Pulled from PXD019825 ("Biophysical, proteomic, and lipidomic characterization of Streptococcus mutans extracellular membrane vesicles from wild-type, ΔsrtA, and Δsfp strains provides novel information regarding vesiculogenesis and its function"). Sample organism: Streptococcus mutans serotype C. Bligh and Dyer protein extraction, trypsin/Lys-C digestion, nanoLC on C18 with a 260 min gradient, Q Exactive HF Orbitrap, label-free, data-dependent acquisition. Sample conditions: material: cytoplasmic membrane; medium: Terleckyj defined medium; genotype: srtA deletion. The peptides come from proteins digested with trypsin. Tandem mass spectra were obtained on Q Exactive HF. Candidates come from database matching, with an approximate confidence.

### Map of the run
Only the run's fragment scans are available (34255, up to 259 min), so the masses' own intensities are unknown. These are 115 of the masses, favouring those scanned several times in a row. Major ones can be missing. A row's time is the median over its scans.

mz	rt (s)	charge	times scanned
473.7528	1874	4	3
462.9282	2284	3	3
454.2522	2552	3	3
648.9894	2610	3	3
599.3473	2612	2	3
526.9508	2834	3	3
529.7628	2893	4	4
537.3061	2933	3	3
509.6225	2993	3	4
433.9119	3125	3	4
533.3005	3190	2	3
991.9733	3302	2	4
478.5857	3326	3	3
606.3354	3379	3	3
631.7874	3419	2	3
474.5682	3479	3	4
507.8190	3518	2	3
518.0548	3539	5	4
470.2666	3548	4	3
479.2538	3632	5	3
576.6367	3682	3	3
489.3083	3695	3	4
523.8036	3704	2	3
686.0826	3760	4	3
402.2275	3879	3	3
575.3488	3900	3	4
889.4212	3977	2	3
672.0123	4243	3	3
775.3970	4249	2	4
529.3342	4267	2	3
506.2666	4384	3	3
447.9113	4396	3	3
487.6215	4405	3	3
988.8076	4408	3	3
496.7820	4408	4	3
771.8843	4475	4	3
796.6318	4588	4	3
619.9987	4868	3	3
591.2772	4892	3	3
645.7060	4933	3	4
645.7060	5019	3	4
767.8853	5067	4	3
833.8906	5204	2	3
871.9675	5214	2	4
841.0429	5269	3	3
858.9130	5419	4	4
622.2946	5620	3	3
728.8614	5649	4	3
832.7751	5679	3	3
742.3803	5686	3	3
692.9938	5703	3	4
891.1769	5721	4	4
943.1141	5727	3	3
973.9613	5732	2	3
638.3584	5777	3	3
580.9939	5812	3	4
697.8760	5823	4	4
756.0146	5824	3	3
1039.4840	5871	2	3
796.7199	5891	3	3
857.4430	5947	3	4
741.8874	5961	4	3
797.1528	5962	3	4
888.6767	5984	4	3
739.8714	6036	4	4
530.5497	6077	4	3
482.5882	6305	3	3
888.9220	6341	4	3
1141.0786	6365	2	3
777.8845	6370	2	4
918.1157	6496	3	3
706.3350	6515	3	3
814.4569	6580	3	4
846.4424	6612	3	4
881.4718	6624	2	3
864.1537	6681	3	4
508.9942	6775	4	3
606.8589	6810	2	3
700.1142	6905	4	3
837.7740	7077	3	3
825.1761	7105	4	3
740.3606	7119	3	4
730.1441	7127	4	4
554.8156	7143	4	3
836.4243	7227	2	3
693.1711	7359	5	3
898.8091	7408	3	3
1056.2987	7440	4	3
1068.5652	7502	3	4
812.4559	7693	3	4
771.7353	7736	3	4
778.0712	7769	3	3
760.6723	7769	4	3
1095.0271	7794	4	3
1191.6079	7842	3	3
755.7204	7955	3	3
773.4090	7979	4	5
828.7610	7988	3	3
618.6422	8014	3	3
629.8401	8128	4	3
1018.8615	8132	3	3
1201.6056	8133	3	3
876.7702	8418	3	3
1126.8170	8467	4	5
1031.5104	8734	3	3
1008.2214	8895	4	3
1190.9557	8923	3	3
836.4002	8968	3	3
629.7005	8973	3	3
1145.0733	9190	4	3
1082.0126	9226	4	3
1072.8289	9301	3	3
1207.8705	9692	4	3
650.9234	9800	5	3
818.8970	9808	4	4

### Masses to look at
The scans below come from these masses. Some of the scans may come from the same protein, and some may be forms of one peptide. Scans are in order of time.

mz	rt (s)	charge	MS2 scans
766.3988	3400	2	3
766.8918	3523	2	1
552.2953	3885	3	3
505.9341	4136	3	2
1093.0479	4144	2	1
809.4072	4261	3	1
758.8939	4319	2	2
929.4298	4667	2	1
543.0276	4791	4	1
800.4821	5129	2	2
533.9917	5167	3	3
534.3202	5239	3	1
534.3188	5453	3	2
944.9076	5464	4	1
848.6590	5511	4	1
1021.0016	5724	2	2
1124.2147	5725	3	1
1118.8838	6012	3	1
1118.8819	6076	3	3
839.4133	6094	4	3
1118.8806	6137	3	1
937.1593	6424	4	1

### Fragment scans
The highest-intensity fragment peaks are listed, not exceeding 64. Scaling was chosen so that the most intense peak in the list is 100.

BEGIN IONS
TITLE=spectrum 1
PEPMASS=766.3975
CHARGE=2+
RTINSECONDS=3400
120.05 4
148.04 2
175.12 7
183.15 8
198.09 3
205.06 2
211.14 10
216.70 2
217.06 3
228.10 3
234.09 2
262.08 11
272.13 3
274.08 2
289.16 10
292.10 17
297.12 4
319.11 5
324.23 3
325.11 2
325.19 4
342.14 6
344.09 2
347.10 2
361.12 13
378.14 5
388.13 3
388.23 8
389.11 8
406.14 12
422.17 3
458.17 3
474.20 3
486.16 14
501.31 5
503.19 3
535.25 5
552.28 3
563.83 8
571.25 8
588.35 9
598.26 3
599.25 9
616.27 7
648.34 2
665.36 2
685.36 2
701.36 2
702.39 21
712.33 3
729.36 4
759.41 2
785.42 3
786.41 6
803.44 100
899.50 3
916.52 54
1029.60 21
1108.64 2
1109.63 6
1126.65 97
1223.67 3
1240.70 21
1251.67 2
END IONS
Ions assigned: 175.12 is y1, 289.16 is y2, 388.23 is y3, 501.31 is y4, 588.35 is y5, 702.39 is y6, 803.44 is y7, 916.52 is y8, 1029.60 is y9, 1126.65 is y10, 563.83 is y10^2, 1240.70 is y11, 292.10 is b3, 406.14 is b4, 503.19 is b5, 616.27 is b6, 729.36 is b7, 272.13 is y2-NH3, 685.36 is y6-NH3, 785.42 is y7-H2O, 786.41 is y7-NH3, 899.50 is y8-NH3, 1108.64 is y10-H2O, 1109.63 is y10-NH3, 1223.67 is y11-NH3, 228.10 is b3-CH4SO, 274.08 is b3-H2O, 342.14 is b4-CH4SO, 388.13 is b4-H2O, 389.11 is b4-NH3, 486.16 is b5-NH3, 552.28 is b6-CH4SO, 598.26 is b6-H2O, 599.25 is b6-NH3, 665.36 is b7-CH4SO, 712.33 is b7-NH3, 378.14 is a4, 701.36 is a7, 183.15 is internal-PL-CO, 205.06 is internal-GM[Oxidation], 211.14 is internal-PL, 234.09 is internal-M[Oxidation]N-CO, 262.08 is internal-M[Oxidation]N, 319.11 is internal-GM[Oxidation]N, 324.23 is internal-PLI, 325.19 is internal-NPL
Match: SGM[Oxidation]NPLITNSLVNR
ID confidence: firm
Source protein: Glucosyltransferase-I (gtfB, P08987) (or a close relative)

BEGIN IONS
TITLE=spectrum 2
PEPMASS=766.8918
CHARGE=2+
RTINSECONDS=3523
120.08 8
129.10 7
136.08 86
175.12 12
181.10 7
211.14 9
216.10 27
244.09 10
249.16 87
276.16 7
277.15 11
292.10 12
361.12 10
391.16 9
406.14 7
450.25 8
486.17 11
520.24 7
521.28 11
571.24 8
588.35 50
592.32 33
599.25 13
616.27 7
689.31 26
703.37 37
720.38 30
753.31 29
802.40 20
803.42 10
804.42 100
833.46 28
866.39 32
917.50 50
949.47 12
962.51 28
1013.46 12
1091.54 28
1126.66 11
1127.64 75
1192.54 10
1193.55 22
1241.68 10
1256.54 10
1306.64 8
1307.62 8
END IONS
Relative to scan 1, this peptide measures about 0.99 Da heavier. Recurring here: that scan's b3, b4, b6, y1 and y5. Moved by the same mass: that scan's y6 to 703.37, y7 to 804.42, y8 to 917.50, y10 to 1127.64, y11 to 1241.68.
Ions assigned: 175.12 is y1, 588.35 is y5, 703.37 is y6, 804.42 is y7, 917.50 is y8, 1127.64 is y10, 1241.68 is y11, 292.10 is b3, 406.14 is b4, 616.27 is b6, 450.25 is y8-H2O^2, 486.17 is b5-NH3, 599.25 is b6-NH3
Match: SGM[Oxidation]NPLITN[Deamidated]SLVNR
ID confidence: firm
Source protein: Glucosyltransferase-I (gtfB, P08987) (or a close relative)

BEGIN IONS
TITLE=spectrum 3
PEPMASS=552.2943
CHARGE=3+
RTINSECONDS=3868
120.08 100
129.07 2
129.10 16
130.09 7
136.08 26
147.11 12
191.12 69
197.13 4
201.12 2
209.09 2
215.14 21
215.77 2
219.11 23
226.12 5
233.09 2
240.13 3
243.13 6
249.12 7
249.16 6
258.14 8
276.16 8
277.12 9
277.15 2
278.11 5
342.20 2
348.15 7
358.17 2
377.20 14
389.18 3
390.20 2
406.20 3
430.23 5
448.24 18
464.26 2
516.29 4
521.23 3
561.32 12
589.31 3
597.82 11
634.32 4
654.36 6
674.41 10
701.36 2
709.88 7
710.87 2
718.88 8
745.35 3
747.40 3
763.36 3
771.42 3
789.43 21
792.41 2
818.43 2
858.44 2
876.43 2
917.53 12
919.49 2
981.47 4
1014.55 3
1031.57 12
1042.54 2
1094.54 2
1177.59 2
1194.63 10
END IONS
Ions assigned: 147.11 is y1, 276.16 is y2, 377.20 is y3, 448.24 is y4, 561.32 is y5, 674.41 is y6, 789.43 is y7, 917.53 is y8, 1031.57 is y9, 516.29 is y9^2, 1194.63 is y10, 597.82 is y10^2, 654.36 is y11^2, 718.88 is y12^2, 792.41 is y13^2, 219.11 is b2, 348.15 is b3, 981.47 is b8, 129.10 is y1-H2O, 130.09 is y1-NH3, 258.14 is y2-H2O, 430.23 is y4-H2O, 771.42 is y7-H2O, 1014.55 is y9-NH3, 589.31 is y10-NH3^2, 709.88 is y12-H2O^2, 191.12 is a2, 215.14 is internal-EI-CO, 243.13 is internal-EI, 249.12 is internal-FE-CO, 249.16 is internal-IY-CO, 277.12 is internal-FE, 277.15 is internal-IY, 278.11 is internal-YN, 342.20 is internal-DLL, 358.17 is internal-NKD, 390.20 is internal-FEI, 521.23 is internal-YNKD, 120.08 is immonium F, 136.08 is immonium Y
Match: AFEIYNKDLLATEK
ID confidence: firm
Source protein: Glucosyltransferase-I (gtfB, P08987) (or a close relative)

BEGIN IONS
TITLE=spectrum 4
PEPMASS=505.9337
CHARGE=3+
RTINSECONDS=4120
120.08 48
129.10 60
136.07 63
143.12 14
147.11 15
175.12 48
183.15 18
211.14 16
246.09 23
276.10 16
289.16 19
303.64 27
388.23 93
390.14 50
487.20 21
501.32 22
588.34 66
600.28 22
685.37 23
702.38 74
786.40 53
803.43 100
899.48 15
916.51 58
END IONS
Against scan 1, the neutral mass is about 16.00 Da lighter. Recurring here: that scan's y1, y2, y3, y4, y5, y6, y7 and y8. Shifted by that mass: scan 1's b3 to 276.10, b4 to 390.14, b5 to 487.20, b6 to 600.28.
Ions assigned: 175.12 is y1, 289.16 is y2, 388.23 is y3, 501.32 is y4, 588.34 is y5, 702.38 is y6, 803.43 is y7, 916.51 is y8, 276.10 is b3, 390.14 is b4, 487.20 is b5, 600.28 is b6, 685.37 is y6-NH3, 786.40 is y7-NH3, 899.48 is y8-NH3, 183.15 is internal-PL-CO, 211.14 is internal-PL, 246.09 is internal-MN
Match: SGMNPLITNSLVNR
ID confidence: good
Source protein: Glucosyltransferase-I (gtfB, P08987) (or a close relative)

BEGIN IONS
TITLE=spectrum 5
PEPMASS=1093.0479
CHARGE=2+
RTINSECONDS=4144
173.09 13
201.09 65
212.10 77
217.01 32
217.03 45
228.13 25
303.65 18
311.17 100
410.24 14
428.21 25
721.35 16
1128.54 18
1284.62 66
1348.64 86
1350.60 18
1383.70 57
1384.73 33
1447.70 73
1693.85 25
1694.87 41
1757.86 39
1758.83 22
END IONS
Ions assigned: 1128.54 is y9, 1348.64 is y11, 1447.70 is y12, 1757.86 is y15, 201.09 is b2, 428.21 is b4, 1383.70 is y12-CH4SO, 721.35 is b7-NH3, 173.09 is a2, 311.17 is internal-PNV, 410.24 is internal-PNVV
Match: AEINPNVVGYSFTM[Oxidation]EEIKK
ID confidence: good
Source protein: Glucosyltransferase-I (gtfB, P08987) (or a close relative)

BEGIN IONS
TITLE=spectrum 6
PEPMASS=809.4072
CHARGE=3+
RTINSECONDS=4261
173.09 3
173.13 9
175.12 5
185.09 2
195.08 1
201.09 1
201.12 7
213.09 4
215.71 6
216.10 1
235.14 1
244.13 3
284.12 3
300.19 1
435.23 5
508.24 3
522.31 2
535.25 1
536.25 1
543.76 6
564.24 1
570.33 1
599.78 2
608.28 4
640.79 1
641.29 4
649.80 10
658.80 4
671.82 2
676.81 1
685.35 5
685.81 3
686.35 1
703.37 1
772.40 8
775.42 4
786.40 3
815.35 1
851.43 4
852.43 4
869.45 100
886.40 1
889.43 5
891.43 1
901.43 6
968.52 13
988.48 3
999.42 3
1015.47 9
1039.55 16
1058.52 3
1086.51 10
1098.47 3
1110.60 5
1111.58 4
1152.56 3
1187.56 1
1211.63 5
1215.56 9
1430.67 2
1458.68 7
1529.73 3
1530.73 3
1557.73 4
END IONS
Ions assigned: 175.12 is y1, 522.31 is y4, 685.35 is y5, 772.40 is y6, 869.45 is y7, 435.23 is y7^2, 968.52 is y8, 1039.55 is y9, 1110.60 is y10, 1211.63 is y11, 201.12 is b2, 300.19 is b3, 570.33 is b5, 786.40 is b7, 901.43 is b8, 1015.47 is b9, 508.24 is b9^2, 1086.51 is b10, 543.76 is b10^2, 1215.56 is b11, 608.28 is b11^2, 658.80 is b12^2, 1458.68 is b14, 1557.73 is b15, 851.43 is y7-H2O, 852.43 is y7-NH3, 535.25 is b10-NH3^2, 599.78 is b11-NH3^2, 649.80 is b12-H2O^2, 685.81 is b13-NH3^2, 173.13 is a2, 1058.52 is a10, 1187.56 is a11, 173.09 is internal-TA, 185.09 is internal-PS, 201.09 is internal-AE, 244.13 is internal-TAA
Match: SLVNRTDDNAETAAVPSYSFIR
ID confidence: firm
Source protein: Glucosyltransferase-I (gtfB, P08987) (or a close relative)

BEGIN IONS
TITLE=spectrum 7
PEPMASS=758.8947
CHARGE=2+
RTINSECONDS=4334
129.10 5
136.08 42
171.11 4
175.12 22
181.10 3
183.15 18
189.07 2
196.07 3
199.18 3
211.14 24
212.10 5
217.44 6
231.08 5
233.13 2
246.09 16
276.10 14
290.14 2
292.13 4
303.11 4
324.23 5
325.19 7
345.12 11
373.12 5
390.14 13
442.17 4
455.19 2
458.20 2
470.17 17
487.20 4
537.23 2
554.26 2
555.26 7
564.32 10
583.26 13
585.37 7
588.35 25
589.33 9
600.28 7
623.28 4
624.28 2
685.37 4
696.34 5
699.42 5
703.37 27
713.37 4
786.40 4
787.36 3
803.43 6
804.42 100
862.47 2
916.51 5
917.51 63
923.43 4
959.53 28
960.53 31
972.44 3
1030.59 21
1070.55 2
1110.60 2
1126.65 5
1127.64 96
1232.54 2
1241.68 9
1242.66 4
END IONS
Relative to scan 4, the neutral mass is about 1.00 Da heavier. Shared peaks include that scan's b3, b4, b5, b6 and y1. Shifted by that mass: that scan's y5 to 589.33, y6 to 703.37, y7 to 804.42, y8 to 917.51.
Ions assigned: 175.12 is y1, 290.14 is y2, 589.33 is y5, 703.37 is y6, 804.42 is y7, 917.51 is y8, 1030.59 is y9, 1127.64 is y10, 564.32 is y10^2, 1241.68 is y11, 276.10 is b3, 390.14 is b4, 487.20 is b5, 600.28 is b6, 713.37 is b7, 1110.60 is y10-NH3, 373.12 is b4-NH3, 470.17 is b5-NH3, 583.26 is b6-NH3, 696.34 is b7-NH3, 685.37 is a7, 183.15 is internal-PL-CO, 189.07 is internal-GM, 211.14 is internal-PL, 212.10 is internal-NP, 246.09 is internal-MN, 303.11 is internal-GMN, 324.23 is internal-PLI, 325.19 is internal-NPL
Match: SGMNPLITNSLVN[Deamidated]R
ID confidence: fair
Competing matches: SGMNPLITN[Deamidated]SLVNR (speculative)
Source protein: Glucosyltransferase-I (gtfB, P08987) (or a close relative)

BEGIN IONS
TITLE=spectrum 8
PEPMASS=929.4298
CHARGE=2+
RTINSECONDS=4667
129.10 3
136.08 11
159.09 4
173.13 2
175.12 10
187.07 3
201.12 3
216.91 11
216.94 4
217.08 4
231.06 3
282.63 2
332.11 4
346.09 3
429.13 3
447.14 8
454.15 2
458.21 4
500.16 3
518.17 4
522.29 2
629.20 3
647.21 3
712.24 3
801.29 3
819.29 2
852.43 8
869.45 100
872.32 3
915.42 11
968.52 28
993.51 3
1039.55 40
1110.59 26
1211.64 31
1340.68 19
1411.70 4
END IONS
Against scan 6, this peptide measures about 568.35 Da lighter. Shared peaks include scan 6's y1, y7, y8, y9, y10 and y11. Moved by the same mass: scan 6's b10 to 518.17 (b5 here), b11 to 647.21 (b6 here).
Ions assigned: 175.12 is y1, 869.45 is y7, 968.52 is y8, 1039.55 is y9, 1110.59 is y10, 1211.64 is y11, 1340.68 is y12, 1411.70 is y13, 217.08 is b2, 332.11 is b3, 447.14 is b4, 518.17 is b5, 647.21 is b6, 819.29 is b8, 852.43 is y7-NH3, 429.13 is b4-H2O, 500.16 is b5-H2O, 629.20 is b6-H2O, 801.29 is b8-H2O, 872.32 is b9-H2O, 187.07 is internal-N[Deamidated]A, 231.06 is internal-DD, 346.09 is internal-DDN[Deamidated], 136.08 is immonium Y
Match: TDDN[Deamidated]AETAAVPSYSFIR
ID confidence: firm
Source protein: Glucosyltransferase-I (gtfB, P08987) (or a close relative)

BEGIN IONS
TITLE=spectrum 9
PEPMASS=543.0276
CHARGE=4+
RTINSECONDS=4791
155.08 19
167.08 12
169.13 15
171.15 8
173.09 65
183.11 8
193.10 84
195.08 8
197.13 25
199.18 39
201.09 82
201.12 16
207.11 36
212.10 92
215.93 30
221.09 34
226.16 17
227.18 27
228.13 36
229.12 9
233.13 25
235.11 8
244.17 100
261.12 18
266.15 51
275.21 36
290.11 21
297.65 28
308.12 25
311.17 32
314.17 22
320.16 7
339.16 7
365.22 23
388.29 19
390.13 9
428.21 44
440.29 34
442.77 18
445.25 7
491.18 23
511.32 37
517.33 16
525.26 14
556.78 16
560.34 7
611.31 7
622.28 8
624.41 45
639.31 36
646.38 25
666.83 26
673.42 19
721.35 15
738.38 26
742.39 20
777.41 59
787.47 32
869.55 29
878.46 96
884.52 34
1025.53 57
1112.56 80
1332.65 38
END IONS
Against scan 5, this peptide measures about 16.00 Da lighter. Recurring here: scan 5's b2 and b4. Shifted by that mass: that scan's y9 to 1112.56, y11 to 1332.65.
Ions assigned: 275.21 is y2, 388.29 is y3, 517.33 is y4, 646.38 is y5, 777.41 is y6, 878.46 is y7, 1025.53 is y8, 1112.56 is y9, 556.78 is y9^2, 1332.65 is y11, 666.83 is y11^2, 201.09 is b2, 314.17 is b3, 428.21 is b4, 525.26 is b5, 639.31 is b6, 738.38 is b7, 622.28 is b6-NH3, 721.35 is b7-NH3, 173.09 is a2, 611.31 is a6, 290.11 is internal-GYS-H2O, 308.12 is internal-GYS, 311.17 is internal-PNV, 320.16 is internal-VGY, 390.13 is internal-MEE, 491.18 is internal-TMEE
Match: AEINPNVVGYSFTMEEIKK
ID confidence: firm
Source protein: Glucosyltransferase-I (gtfB, P08987) (or a close relative)
Looks chimeric with: ILVETDAPYLAPVPK, charge 3, m/z 542.64; its peaks: 227.18 is b2, 244.17 is y2, 440.29 is y4, 511.32 is y5, 624.41 is y6, 742.39 is b7, 787.47 is y7, 884.52 is y8

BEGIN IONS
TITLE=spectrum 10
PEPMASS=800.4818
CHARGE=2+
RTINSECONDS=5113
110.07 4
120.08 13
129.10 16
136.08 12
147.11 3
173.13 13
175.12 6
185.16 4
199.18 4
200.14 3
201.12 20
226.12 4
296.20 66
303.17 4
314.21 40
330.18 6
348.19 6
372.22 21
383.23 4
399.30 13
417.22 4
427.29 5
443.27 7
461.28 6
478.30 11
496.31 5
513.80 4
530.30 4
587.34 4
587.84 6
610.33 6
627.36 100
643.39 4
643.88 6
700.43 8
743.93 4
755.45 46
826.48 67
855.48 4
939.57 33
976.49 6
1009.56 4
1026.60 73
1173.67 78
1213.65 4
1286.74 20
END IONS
Ions assigned: 175.12 is y1, 303.17 is y2, 417.22 is y3, 530.30 is y4, 627.36 is y5, 755.45 is y6, 826.48 is y7, 939.57 is y8, 1026.60 is y9, 513.80 is y9^2, 1173.67 is y10, 587.34 is y10^2, 1286.74 is y11, 643.88 is y11^2, 700.43 is y12^2, 743.93 is y13^2, 201.12 is b2, 314.21 is b3, 427.29 is b4, 610.33 is y5-NH3, 1009.56 is y9-NH3, 296.20 is b3-H2O, 643.39 is b6-H2O, 478.30 is b9-H2O^2, 173.13 is a2, 399.30 is a4, 200.14 is internal-AK, 330.18 is internal-LFS-H2O, 348.19 is internal-LFS, 461.28 is internal-SLLF, 120.08 is immonium F, 587.84 is y10^2 isotope
Match: LSLLFSLAKPLNQR
ID confidence: firm
Source protein: Glucosyltransferase-I (gtfB, P08987)

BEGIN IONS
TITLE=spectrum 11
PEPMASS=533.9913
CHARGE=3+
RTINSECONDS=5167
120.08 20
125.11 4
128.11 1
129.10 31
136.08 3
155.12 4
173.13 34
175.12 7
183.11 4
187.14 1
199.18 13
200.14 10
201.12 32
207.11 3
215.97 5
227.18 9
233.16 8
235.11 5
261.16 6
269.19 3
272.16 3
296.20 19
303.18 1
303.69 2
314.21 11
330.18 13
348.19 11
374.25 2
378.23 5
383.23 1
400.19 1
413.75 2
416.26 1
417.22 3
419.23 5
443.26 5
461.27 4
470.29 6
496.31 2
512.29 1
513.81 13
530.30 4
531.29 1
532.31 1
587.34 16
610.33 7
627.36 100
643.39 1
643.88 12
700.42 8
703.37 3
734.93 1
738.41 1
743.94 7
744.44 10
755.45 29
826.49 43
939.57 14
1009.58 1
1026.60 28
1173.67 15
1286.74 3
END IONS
Same neutral mass as scan 10, in a different charge state. The peaks in common include that scan's y8, y9, y9^2, y10, y10^2, y11^2, y12^2 and y13^2.
Ions assigned: 175.12 is y1, 303.18 is y2, 417.22 is y3, 530.30 is y4, 627.36 is y5, 755.45 is y6, 378.23 is y6^2, 826.49 is y7, 413.75 is y7^2, 939.57 is y8, 470.29 is y8^2, 1026.60 is y9, 513.81 is y9^2, 1173.67 is y10, 587.34 is y10^2, 643.88 is y11^2, 700.42 is y12^2, 743.94 is y13^2, 201.12 is b2, 314.21 is b3, 400.19 is y3-NH3, 610.33 is y5-NH3, 1009.58 is y9-NH3, 734.93 is y13-H2O^2, 183.11 is b2-H2O, 296.20 is b3-H2O, 173.13 is a2, 199.18 is internal-LL-CO, 200.14 is internal-AK, 207.11 is internal-FS-CO, 227.18 is internal-LL, 233.16 is internal-LF-CO, 235.11 is internal-FS, 261.16 is internal-LF, 272.16 is internal-SLA, 330.18 is internal-LFS-H2O, 348.19 is internal-LFS, 374.25 is internal-LLF, 419.23 is internal-FSLA, 461.27 is internal-SLLF, 120.08 is immonium F, 744.44 is y13^2 isotope
Match: LSLLFSLAKPLNQR
ID confidence: firm
Source protein: Glucosyltransferase-I (gtfB, P08987)

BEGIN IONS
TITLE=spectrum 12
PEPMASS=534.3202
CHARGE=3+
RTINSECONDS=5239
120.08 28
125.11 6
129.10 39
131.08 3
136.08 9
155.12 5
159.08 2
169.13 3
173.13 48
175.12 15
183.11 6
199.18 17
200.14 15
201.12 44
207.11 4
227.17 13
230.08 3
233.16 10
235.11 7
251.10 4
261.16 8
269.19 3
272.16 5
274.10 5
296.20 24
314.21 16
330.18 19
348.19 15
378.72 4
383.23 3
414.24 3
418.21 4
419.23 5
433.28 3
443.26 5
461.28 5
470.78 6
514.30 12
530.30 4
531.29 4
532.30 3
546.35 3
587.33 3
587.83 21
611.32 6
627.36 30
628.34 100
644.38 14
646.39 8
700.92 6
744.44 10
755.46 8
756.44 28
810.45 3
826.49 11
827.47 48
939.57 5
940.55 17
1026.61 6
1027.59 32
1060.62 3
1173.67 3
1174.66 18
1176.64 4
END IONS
Relative to scan 11, the neutral mass is about 0.99 Da heavier. Recurring here: that scan's b2, b3 and y1. Shifted by that mass, divided by the ion's charge: scan 11's y3 to 418.21, y4 to 531.29, y5 to 628.34, y6 to 756.44, y6^2 to 378.72.
Ions assigned: 175.12 is y1, 418.21 is y3, 531.29 is y4, 628.34 is y5, 756.44 is y6, 378.72 is y6^2, 827.47 is y7, 414.24 is y7^2, 940.55 is y8, 470.78 is y8^2, 1027.59 is y9, 514.30 is y9^2, 1174.66 is y10, 587.83 is y10^2, 644.38 is y11^2, 700.92 is y12^2, 744.44 is y13^2, 201.12 is b2, 314.21 is b3, 611.32 is y5-NH3, 810.45 is y7-NH3, 183.11 is b2-H2O, 296.20 is b3-H2O, 173.13 is a2, 199.18 is internal-LL-CO, 200.14 is internal-AK, 207.11 is internal-FS-CO, 227.17 is internal-LL, 233.16 is internal-LF-CO, 235.11 is internal-FS, 261.16 is internal-LF, 272.16 is internal-SLA, 330.18 is internal-LFS-H2O, 348.19 is internal-LFS, 419.23 is internal-FSLA, 461.28 is internal-SLLF, 120.08 is immonium F
Match: LSLLFSLAKPLNQ[Deamidated]R
ID confidence: good
Competing matches: LSLLFSLAKPLN[Deamidated]QR (speculative)
Source protein: Glucosyltransferase-I (gtfB, P08987)

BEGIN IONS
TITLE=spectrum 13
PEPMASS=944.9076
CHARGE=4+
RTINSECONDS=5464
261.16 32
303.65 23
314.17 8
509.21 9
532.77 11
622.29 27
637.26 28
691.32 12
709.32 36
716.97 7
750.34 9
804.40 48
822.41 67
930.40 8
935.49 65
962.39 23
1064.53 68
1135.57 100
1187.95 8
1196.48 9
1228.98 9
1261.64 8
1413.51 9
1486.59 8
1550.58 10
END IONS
Ions assigned: 261.16 is y2, 637.26 is y5, 750.34 is y6, 1413.51 is y12, 1550.58 is y13, 962.39 is y16^2, 509.21 is b5, 622.29 is b6, 709.32 is b7, 822.41 is b8, 935.49 is b9, 1064.53 is b10, 532.77 is b10^2, 1135.57 is b11, 930.40 is y16-CH4SO^2, 691.32 is b7-H2O, 804.40 is b8-H2O, 314.17 is internal-LEA
Match: AANDHLSILEAWSDNDTPYLHDDGDNM[Oxidation]INM[Oxidation]DNK
ID confidence: good
Source protein: Glucosyltransferase-I (gtfB, P08987)

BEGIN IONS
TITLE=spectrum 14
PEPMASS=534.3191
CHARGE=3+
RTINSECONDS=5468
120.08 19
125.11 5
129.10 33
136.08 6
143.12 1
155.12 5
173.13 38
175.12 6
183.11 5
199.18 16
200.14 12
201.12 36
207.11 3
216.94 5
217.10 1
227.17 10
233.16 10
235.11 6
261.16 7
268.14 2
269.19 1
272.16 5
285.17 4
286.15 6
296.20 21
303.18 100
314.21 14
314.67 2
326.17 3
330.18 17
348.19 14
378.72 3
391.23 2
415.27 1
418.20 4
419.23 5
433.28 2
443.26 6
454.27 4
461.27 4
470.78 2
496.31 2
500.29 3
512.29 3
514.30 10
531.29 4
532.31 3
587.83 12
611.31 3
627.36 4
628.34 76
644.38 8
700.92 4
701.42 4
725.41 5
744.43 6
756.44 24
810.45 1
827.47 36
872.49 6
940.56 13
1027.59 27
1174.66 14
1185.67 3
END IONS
The same precursor as scan 12, but 4 min later. A modification may sit on another residue here, which would move the fragments between the two sites. Shared peaks include that scan's y8^2, y9, y9^2, y10, y10^2, y11^2, y12^2 and y13^2.
Ions assigned: 175.12 is y1, 303.18 is y2, 418.20 is y3, 531.29 is y4, 628.34 is y5, 314.67 is y5^2, 756.44 is y6, 378.72 is y6^2, 827.47 is y7, 940.56 is y8, 470.78 is y8^2, 1027.59 is y9, 514.30 is y9^2, 1174.66 is y10, 587.83 is y10^2, 644.38 is y11^2, 700.92 is y12^2, 744.43 is y13^2, 201.12 is b2, 314.21 is b3, 285.17 is y2-H2O, 286.15 is y2-NH3, 611.31 is y5-NH3, 810.45 is y7-NH3, 183.11 is b2-H2O, 296.20 is b3-H2O, 173.13 is a2, 199.18 is internal-LL-CO, 200.14 is internal-AK, 207.11 is internal-FS-CO, 217.10 is internal-FS-H2O, 227.17 is internal-LL, 233.16 is internal-LF-CO, 235.11 is internal-FS, 261.16 is internal-LF, 272.16 is internal-SLA, 326.17 is internal-PLN[Deamidated], 330.18 is internal-LFS-H2O, 348.19 is internal-LFS, 419.23 is internal-FSLA, 454.27 is internal-KPLN[Deamidated], 461.27 is internal-SLLF, 120.08 is immonium F, 701.42 is y12^2 isotope
Match: LSLLFSLAKPLN[Deamidated]QR
ID confidence: firm
Source protein: Glucosyltransferase-I (gtfB, P08987)

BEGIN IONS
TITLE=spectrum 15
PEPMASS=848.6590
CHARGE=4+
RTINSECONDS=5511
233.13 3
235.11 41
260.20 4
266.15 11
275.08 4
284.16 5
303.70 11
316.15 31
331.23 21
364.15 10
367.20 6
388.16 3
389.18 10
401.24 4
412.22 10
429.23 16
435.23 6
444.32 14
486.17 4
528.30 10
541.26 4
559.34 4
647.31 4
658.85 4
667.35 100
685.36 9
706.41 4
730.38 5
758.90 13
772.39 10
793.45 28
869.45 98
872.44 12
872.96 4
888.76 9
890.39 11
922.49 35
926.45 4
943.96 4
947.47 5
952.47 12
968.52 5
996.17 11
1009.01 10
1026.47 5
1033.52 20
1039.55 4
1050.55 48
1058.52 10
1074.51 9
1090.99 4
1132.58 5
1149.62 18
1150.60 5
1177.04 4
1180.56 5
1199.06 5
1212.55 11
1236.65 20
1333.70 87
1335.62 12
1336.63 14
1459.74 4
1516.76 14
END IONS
Ions assigned: 685.36 is y5, 772.39 is y6, 869.45 is y7, 435.23 is y7^2, 968.52 is y8, 1039.55 is y9, 996.17 is y27^3, 1026.47 is b19^2, 1090.99 is b20^2, 1177.04 is b22^2, 1212.55 is b23^2, 667.35 is y5-H2O, 486.17 is b5-NH3, 926.45 is b9-H2O, 266.15 is internal-VPS-H2O, 284.16 is internal-VPS
Match: SGM[Oxidation]NPLITNSLVNRTDDNAETAAVPSYSFIR and a sodium ion in place of a proton (+21.982 Da), position not fixed by the fragments
ID confidence: tentative
Source protein: Glucosyltransferase-I (gtfB, P08987) (or a close relative), if the peptide is right

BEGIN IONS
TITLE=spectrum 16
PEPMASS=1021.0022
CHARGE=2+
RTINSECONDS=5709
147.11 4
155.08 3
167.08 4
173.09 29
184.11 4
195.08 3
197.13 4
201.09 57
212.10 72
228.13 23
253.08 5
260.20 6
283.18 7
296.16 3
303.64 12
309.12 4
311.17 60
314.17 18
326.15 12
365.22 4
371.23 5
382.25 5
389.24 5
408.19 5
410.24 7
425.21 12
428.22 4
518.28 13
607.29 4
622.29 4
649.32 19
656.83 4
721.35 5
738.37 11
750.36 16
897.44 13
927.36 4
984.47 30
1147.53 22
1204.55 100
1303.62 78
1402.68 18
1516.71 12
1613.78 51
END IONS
Relative to scan 9, the neutral mass is about 128.09 Da lighter. Shared peaks include that scan's b2, b3, b4 and b7. Shifted by that mass: scan 9's y2 to 147.11 (y1 here), y3 to 260.20 (y2 here), y4 to 389.24 (y3 here), y5 to 518.28 (y4 here), y6 to 649.32 (y5 here).
Ions assigned: 147.11 is y1, 260.20 is y2, 389.24 is y3, 518.28 is y4, 649.32 is y5, 750.36 is y6, 897.44 is y7, 984.47 is y8, 1147.53 is y9, 1204.55 is y10, 1303.62 is y11, 1402.68 is y12, 1516.71 is y13, 1613.78 is y14, 201.09 is b2, 314.17 is b3, 428.22 is b4, 738.37 is b7, 371.23 is y3-H2O, 296.16 is b3-H2O, 622.29 is b6-NH3, 721.35 is b7-NH3, 173.09 is a2, 184.11 is internal-NP-CO, 212.10 is internal-NP, 228.13 is internal-IN, 311.17 is internal-PNV, 326.15 is internal-NPN, 410.24 is internal-PNVV, 425.21 is internal-NPNV
Match: AEINPNVVGYSFTMEEIK
ID confidence: firm
Source protein: Glucosyltransferase-I (gtfB, P08987) (or a close relative)

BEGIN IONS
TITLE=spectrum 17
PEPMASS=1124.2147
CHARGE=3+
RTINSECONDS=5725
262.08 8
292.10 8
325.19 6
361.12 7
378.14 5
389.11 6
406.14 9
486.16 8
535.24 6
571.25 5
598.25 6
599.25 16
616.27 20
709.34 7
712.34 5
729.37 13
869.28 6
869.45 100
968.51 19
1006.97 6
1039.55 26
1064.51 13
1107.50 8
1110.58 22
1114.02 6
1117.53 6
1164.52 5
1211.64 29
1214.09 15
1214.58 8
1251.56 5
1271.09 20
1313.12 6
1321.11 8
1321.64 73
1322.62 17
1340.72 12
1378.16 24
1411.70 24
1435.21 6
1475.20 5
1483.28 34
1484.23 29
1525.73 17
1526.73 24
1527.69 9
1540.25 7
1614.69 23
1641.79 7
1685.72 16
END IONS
Relative to scan 2, this peptide measures about 1837.85 Da heavier. Recurring here: scan 2's b3, b4 and b6.
Ions assigned: 869.45 is y7, 968.51 is y8, 1039.55 is y9, 1110.58 is y10, 1211.64 is y11, 1411.70 is y13, 1526.73 is y14, 1641.79 is y15, 1064.51 is y19^2, 1114.02 is y20^2, 1214.09 is y22^2, 1271.09 is y23^2, 1321.64 is y24^2, 1378.16 is y25^2, 1540.25 is y28^2, 292.10 is b3, 406.14 is b4, 616.27 is b6, 729.37 is b7, 1251.56 is b24^2, 1313.12 is y24-NH3^2, 389.11 is b4-NH3, 486.16 is b5-NH3, 598.25 is b6-H2O, 599.25 is b6-NH3, 712.34 is b7-NH3, 1006.97 is b19-H2O^2, 378.14 is a4, 262.08 is internal-M[Oxidation]N
Match: SGM[Oxidation]NPLITNSLVNRTDDN[Deamidated]AETAAVPSYSFIR
ID confidence: tentative
Competing matches: SGM[Oxidation]NPLITNSLVN[Deamidated]RTDDNAETAAVPSYSFIR (tentative)
Source protein: Glucosyltransferase-I (gtfB, P08987) (or a close relative)

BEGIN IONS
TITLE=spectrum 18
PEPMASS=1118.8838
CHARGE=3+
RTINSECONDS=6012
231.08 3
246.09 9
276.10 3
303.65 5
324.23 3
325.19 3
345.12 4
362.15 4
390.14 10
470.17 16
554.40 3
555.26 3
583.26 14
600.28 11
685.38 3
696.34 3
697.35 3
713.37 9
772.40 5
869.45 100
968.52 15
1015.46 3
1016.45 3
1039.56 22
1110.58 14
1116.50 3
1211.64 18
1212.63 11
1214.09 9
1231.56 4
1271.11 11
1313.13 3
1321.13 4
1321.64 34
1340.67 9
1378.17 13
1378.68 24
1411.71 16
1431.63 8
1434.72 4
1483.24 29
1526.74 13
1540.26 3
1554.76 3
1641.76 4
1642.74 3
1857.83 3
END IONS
Compared with scan 8, the neutral mass is about 1496.78 Da heavier. Recurring here: that scan's y7, y8, y9, y10, y11, y12 and y13.
Ions assigned: 685.38 is y5, 772.40 is y6, 869.45 is y7, 968.52 is y8, 1039.56 is y9, 1110.58 is y10, 1211.64 is y11, 1340.67 is y12, 1411.71 is y13, 1526.74 is y14, 1641.76 is y15, 1857.83 is y17, 1214.09 is y22^2, 1271.11 is y23^2, 1321.64 is y24^2, 1378.17 is y25^2, 1434.72 is y26^2, 1483.24 is y27^2, 1540.26 is y28^2, 276.10 is b3, 390.14 is b4, 600.28 is b6, 713.37 is b7, 697.35 is y13-H2O^2, 1313.13 is y24-NH3^2, 470.17 is b5-NH3, 583.26 is b6-NH3, 696.34 is b7-NH3, 362.15 is a4, 246.09 is internal-MN, 324.23 is internal-PLI, 325.19 is internal-NPL, 1378.68 is y25^2 isotope
Match: SGMNPLITNSLVNRTDDN[Deamidated]AETAAVPSYSFIR
ID confidence: good
Source protein: Glucosyltransferase-I (gtfB, P08987) (or a close relative)

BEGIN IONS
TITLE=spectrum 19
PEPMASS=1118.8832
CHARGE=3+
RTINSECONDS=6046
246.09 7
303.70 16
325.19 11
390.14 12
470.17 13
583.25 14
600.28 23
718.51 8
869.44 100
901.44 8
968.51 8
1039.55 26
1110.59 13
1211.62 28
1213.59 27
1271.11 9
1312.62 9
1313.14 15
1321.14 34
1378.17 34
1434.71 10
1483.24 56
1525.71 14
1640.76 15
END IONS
The same precursor as scan 18. A modification may sit on another residue here, which would move the fragments between the two sites. The peaks in common include that scan's y8, y9, y10, y11, y23^2, y25^2, y26^2 and y27^2.
Ions assigned: 869.44 is y7, 968.51 is y8, 1039.55 is y9, 1110.59 is y10, 1211.62 is y11, 1640.76 is y15, 1213.59 is y22^2, 1271.11 is y23^2, 1378.17 is y25^2, 1434.71 is y26^2, 1483.24 is y27^2, 390.14 is b4, 600.28 is b6, 1312.62 is y24-H2O^2, 1313.14 is y24-NH3^2, 470.17 is b5-NH3, 583.25 is b6-NH3, 1525.71 is b29-NH3^2, 246.09 is internal-MN
Match: SGMNPLITN[Deamidated]SLVNRTDDNAETAAVPSYSFIR
ID confidence: fair
Competing matches: SGMNPLITNSLVN[Deamidated]RTDDNAETAAVPSYSFIR (speculative)
Source protein: Glucosyltransferase-I (gtfB, P08987) (or a close relative), if the peptide is right

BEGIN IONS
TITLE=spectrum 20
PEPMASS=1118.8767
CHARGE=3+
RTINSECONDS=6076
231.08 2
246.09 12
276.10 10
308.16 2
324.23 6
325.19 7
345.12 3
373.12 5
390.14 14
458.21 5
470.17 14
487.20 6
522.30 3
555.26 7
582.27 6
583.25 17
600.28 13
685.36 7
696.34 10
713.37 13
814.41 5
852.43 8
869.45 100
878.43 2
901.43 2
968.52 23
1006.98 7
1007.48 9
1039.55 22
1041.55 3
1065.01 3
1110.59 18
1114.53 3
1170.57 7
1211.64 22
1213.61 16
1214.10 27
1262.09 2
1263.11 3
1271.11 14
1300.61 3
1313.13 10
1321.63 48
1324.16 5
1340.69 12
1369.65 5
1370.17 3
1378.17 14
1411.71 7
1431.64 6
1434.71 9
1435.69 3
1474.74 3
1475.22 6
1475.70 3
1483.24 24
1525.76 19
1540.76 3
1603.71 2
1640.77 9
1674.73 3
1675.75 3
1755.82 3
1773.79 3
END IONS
The same precursor as scan 18. A modification may sit on another residue here, which would move the fragments between the two sites. Recurring here: that scan's y12, y13, y22^2, y23^2, y24^2, y25^2, y26^2 and y27^2.
Ions assigned: 522.30 is y4, 685.36 is y5, 869.45 is y7, 968.52 is y8, 1039.55 is y9, 1110.59 is y10, 1211.64 is y11, 1340.69 is y12, 1411.71 is y13, 1525.76 is y14, 1640.77 is y15, 1755.82 is y16, 1006.98 is y18^2, 1170.57 is y21^2, 1214.10 is y22^2, 1271.11 is y23^2, 1321.63 is y24^2, 1378.17 is y25^2, 1434.71 is y26^2, 1483.24 is y27^2, 276.10 is b3, 390.14 is b4, 487.20 is b5, 600.28 is b6, 713.37 is b7, 814.41 is b8, 852.43 is y7-NH3, 1262.09 is y23-H2O^2, 1313.13 is y24-NH3^2, 1369.65 is y25-NH3^2, 1474.74 is y27-NH3^2, 373.12 is b4-NH3, 470.17 is b5-NH3, 582.27 is b6-H2O, 583.25 is b6-NH3, 696.34 is b7-NH3, 1114.53 is b21-NH3^2, 246.09 is internal-MN, 324.23 is internal-PLI, 325.19 is internal-NPL, 1007.48 is y18^2 isotope
Match: SGMNPLITNSLVN[Deamidated]RTDDNAETAAVPSYSFIR
ID confidence: good
Source protein: Glucosyltransferase-I (gtfB, P08987) (or a close relative)

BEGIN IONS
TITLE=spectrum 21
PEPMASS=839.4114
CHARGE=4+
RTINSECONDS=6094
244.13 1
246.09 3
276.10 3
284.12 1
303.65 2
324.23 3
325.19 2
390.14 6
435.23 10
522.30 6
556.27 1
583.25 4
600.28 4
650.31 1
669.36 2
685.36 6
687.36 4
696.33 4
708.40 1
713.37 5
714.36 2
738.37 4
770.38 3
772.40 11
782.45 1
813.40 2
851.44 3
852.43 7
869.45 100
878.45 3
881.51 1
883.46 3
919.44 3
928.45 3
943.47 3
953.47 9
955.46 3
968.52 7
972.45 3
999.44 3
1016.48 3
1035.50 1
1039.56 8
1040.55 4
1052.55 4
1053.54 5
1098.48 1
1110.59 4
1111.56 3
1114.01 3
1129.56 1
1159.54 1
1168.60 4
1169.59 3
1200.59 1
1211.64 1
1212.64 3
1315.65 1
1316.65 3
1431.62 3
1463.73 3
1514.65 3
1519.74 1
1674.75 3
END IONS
The same neutral mass as scan 20, at another charge and at about the same time. A modification may sit on another residue here, which would move the fragments between the two sites. Recurring here: scan 20's b7, y4, y5, y7, y8, y9, y10 and y11.
Ions assigned: 522.30 is y4, 685.36 is y5, 772.40 is y6, 869.45 is y7, 435.23 is y7^2, 968.52 is y8, 1039.56 is y9, 1110.59 is y10, 1211.64 is y11, 276.10 is b3, 390.14 is b4, 600.28 is b6, 713.37 is b7, 1016.48 is b10, 1129.56 is b11, 972.45 is b18^2, 851.44 is y7-H2O, 852.43 is y7-NH3, 583.25 is b6-NH3, 696.33 is b7-NH3, 999.44 is b10-NH3, 1111.56 is b11-H2O, 1114.01 is b21-H2O^2, 244.13 is internal-TAA, 246.09 is internal-MN, 324.23 is internal-PLI, 325.19 is internal-NPL
Match: SGMNPLITN[Deamidated]SLVNRTDDNAETAAVPSYSFIR
ID confidence: tentative
Competing matches: SGMNPLITNSLVNRTDDN[Deamidated]AETAAVPSYSFIR (speculative); SGMNPLITNSLVN[Deamidated]RTDDNAETAAVPSYSFIR (speculative)
Source protein: Glucosyltransferase-I (gtfB, P08987) (or a close relative), if the peptide is right

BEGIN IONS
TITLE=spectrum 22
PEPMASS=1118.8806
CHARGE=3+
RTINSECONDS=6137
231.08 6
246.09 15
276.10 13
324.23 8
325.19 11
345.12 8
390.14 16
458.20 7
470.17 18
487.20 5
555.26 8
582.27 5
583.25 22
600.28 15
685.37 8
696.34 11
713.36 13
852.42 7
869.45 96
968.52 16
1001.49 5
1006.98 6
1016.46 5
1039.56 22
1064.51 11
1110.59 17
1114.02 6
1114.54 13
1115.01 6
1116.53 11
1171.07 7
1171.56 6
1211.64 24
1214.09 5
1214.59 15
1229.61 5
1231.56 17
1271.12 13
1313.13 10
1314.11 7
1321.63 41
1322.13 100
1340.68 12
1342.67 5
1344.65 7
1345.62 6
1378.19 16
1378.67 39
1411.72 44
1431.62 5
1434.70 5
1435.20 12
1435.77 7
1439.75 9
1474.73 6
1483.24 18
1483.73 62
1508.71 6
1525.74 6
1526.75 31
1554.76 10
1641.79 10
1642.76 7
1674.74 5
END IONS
Same precursor as scan 18, but 2 min later. A modification may sit on another residue here, which would move the fragments between the two sites. The peaks in common include that scan's y12, y13, y22^2, y23^2, y24^2, y25^2, y26^2 and y27^2.
Ions assigned: 685.37 is y5, 869.45 is y7, 968.52 is y8, 1039.56 is y9, 1110.59 is y10, 1211.64 is y11, 1340.68 is y12, 1411.72 is y13, 1525.74 is y14, 1006.98 is y18^2, 1064.51 is y19^2, 1114.02 is y20^2, 1214.09 is y22^2, 1271.12 is y23^2, 1321.63 is y24^2, 1378.19 is y25^2, 1434.70 is y26^2, 1483.24 is y27^2, 276.10 is b3, 390.14 is b4, 487.20 is b5, 600.28 is b6, 713.36 is b7, 1342.67 is b13, 852.42 is y7-NH3, 1508.71 is y14-NH3, 1313.13 is y24-NH3^2, 1474.73 is y27-NH3^2, 470.17 is b5-NH3, 582.27 is b6-H2O, 583.25 is b6-NH3, 696.34 is b7-NH3, 246.09 is internal-MN, 324.23 is internal-PLI, 325.19 is internal-NPL, 1322.13 is y24^2 isotope, 1435.20 is y26^2 isotope, 1483.73 is y27^2 isotope
Match: SGMNPLITNSLVN[Deamidated]RTDDNAETAAVPSYSFIR
ID confidence: tentative
Competing matches: SGMNPLITNSLVNRTDDN[Deamidated]AETAAVPSYSFIR (tentative)
Source protein: Glucosyltransferase-I (gtfB, P08987) (or a close relative)

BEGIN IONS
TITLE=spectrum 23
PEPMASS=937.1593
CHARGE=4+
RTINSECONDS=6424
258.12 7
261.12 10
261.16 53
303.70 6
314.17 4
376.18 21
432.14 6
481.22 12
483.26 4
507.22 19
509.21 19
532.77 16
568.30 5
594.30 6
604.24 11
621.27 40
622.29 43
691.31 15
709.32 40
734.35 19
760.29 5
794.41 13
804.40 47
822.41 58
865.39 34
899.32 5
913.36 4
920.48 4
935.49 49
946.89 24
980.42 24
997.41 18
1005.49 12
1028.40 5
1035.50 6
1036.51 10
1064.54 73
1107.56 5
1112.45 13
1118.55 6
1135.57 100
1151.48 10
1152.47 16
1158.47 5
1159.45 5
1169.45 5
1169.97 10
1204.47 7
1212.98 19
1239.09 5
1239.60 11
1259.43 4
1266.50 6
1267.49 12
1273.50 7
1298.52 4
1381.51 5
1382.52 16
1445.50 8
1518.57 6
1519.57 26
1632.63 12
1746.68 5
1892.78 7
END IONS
Compared with scan 13, this peptide measures about 30.99 Da lighter. Shared peaks include scan 13's b6, b7, b8, b9, b10, b10^2, b11 and y2. Shifted by that mass, divided by the ion's charge: scan 13's y12 to 1382.52, y13 to 1519.57, y16^2 to 946.89.
Ions assigned: 261.16 is y2, 376.18 is y3, 507.22 is y4, 621.27 is y5, 734.35 is y6, 865.39 is y7, 980.42 is y8, 1152.47 is y10, 1267.49 is y11, 1382.52 is y12, 1519.57 is y13, 760.29 is y13^2, 1892.78 is y16, 946.89 is y16^2, 997.41 is y17^2, 1169.45 is y20^2, 1212.98 is y21^2, 509.21 is b5, 622.29 is b6, 709.32 is b7, 822.41 is b8, 935.49 is b9, 1064.54 is b10, 532.77 is b10^2, 1135.57 is b11, 568.30 is b11^2, 604.24 is y5-NH3, 1204.47 is y21-NH3^2, 691.31 is b7-H2O, 804.40 is b8-H2O, 1118.55 is b11-NH3, 481.22 is a5, 594.30 is a6, 794.41 is a8, 258.12 is internal-AW, 261.12 is internal-PY, 314.17 is internal-LEA, 432.14 is internal-SDND
Match: AANDHLSILEAWSDNDTPYLHDDGDN[Deamidated]MINMDNK
ID confidence: firm
Source protein: Glucosyltransferase-I (gtfB, P08987)

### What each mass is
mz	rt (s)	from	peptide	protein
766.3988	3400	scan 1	SGM[Oxidation]NPLITNSLVNR	gtfB (or a close relative)
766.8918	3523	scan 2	SGM[Oxidation]NPLITN[Deamidated]SLVNR	gtfB (or a close relative)
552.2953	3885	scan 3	AFEIYNKDLLATEK	gtfB (or a close relative)
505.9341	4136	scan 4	SGMNPLITNSLVNR	gtfB (or a close relative)
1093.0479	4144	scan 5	AEINPNVVGYSFTM[Oxidation]EEIKK	gtfB (or a close relative)
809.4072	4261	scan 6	SLVNRTDDNAETAAVPSYSFIR	gtfB (or a close relative)
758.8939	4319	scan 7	SGMNPLITNSLVN[Deamidated]R (site uncertain)	gtfB (or a close relative)
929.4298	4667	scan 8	TDDN[Deamidated]AETAAVPSYSFIR	gtfB (or a close relative)
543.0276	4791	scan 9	AEINPNVVGYSFTMEEIKK	gtfB (or a close relative)
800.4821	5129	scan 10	LSLLFSLAKPLNQR	gtfB
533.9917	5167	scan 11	LSLLFSLAKPLNQR	gtfB
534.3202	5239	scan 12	LSLLFSLAKPLNQ[Deamidated]R (site uncertain)	gtfB
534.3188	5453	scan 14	LSLLFSLAKPLN[Deamidated]QR	gtfB
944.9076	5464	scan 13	AANDHLSILEAWSDNDTPYLHDDGDNM[Oxidation]INM[Oxidation]DNK	gtfB
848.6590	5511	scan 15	SGM[Oxidation]NPLITNSLVNRTDDNAETAAVPSYSFIR with a sodium ion in place of a proton (+21.982 Da) (unlocalised) (only a guess)	gtfB (or a close relative), if the peptide is right
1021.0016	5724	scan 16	AEINPNVVGYSFTMEEIK	gtfB (or a close relative)
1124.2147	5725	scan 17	SGM[Oxidation]NPLITNSLVNRTDDN[Deamidated]AETAAVPSYSFIR (site uncertain)	gtfB (or a close relative)
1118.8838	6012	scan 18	SGMNPLITNSLVNRTDDN[Deamidated]AETAAVPSYSFIR	gtfB (or a close relative)
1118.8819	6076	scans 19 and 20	SGMNPLITNSLVN[Deamidated]RTDDNAETAAVPSYSFIR	gtfB (or a close relative)
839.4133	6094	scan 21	SGMNPLITN[Deamidated]SLVNRTDDNAETAAVPSYSFIR (uncertain)	gtfB (or a close relative), if the peptide is right
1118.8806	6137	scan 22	SGMNPLITNSLVN[Deamidated]RTDDNAETAAVPSYSFIR (site uncertain)	gtfB (or a close relative)
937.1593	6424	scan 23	AANDHLSILEAWSDNDTPYLHDDGDN[Deamidated]MINMDNK	gtfB

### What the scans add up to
- Scans 1, 2, 3, 4, 5, 6, 7, 8, 9, 10, 11, 12, 13, 14, 16, 17, 18, 20, 22 and 23: 9 peptides of Glucosyltransferase-I (gtfB, P08987). These scans cover residues 480-512, 515-559 and 575-607 of its 1476 residues. 7 of the peptides could also come from a close relative. Scans 15, 19 and 21 may belong here too.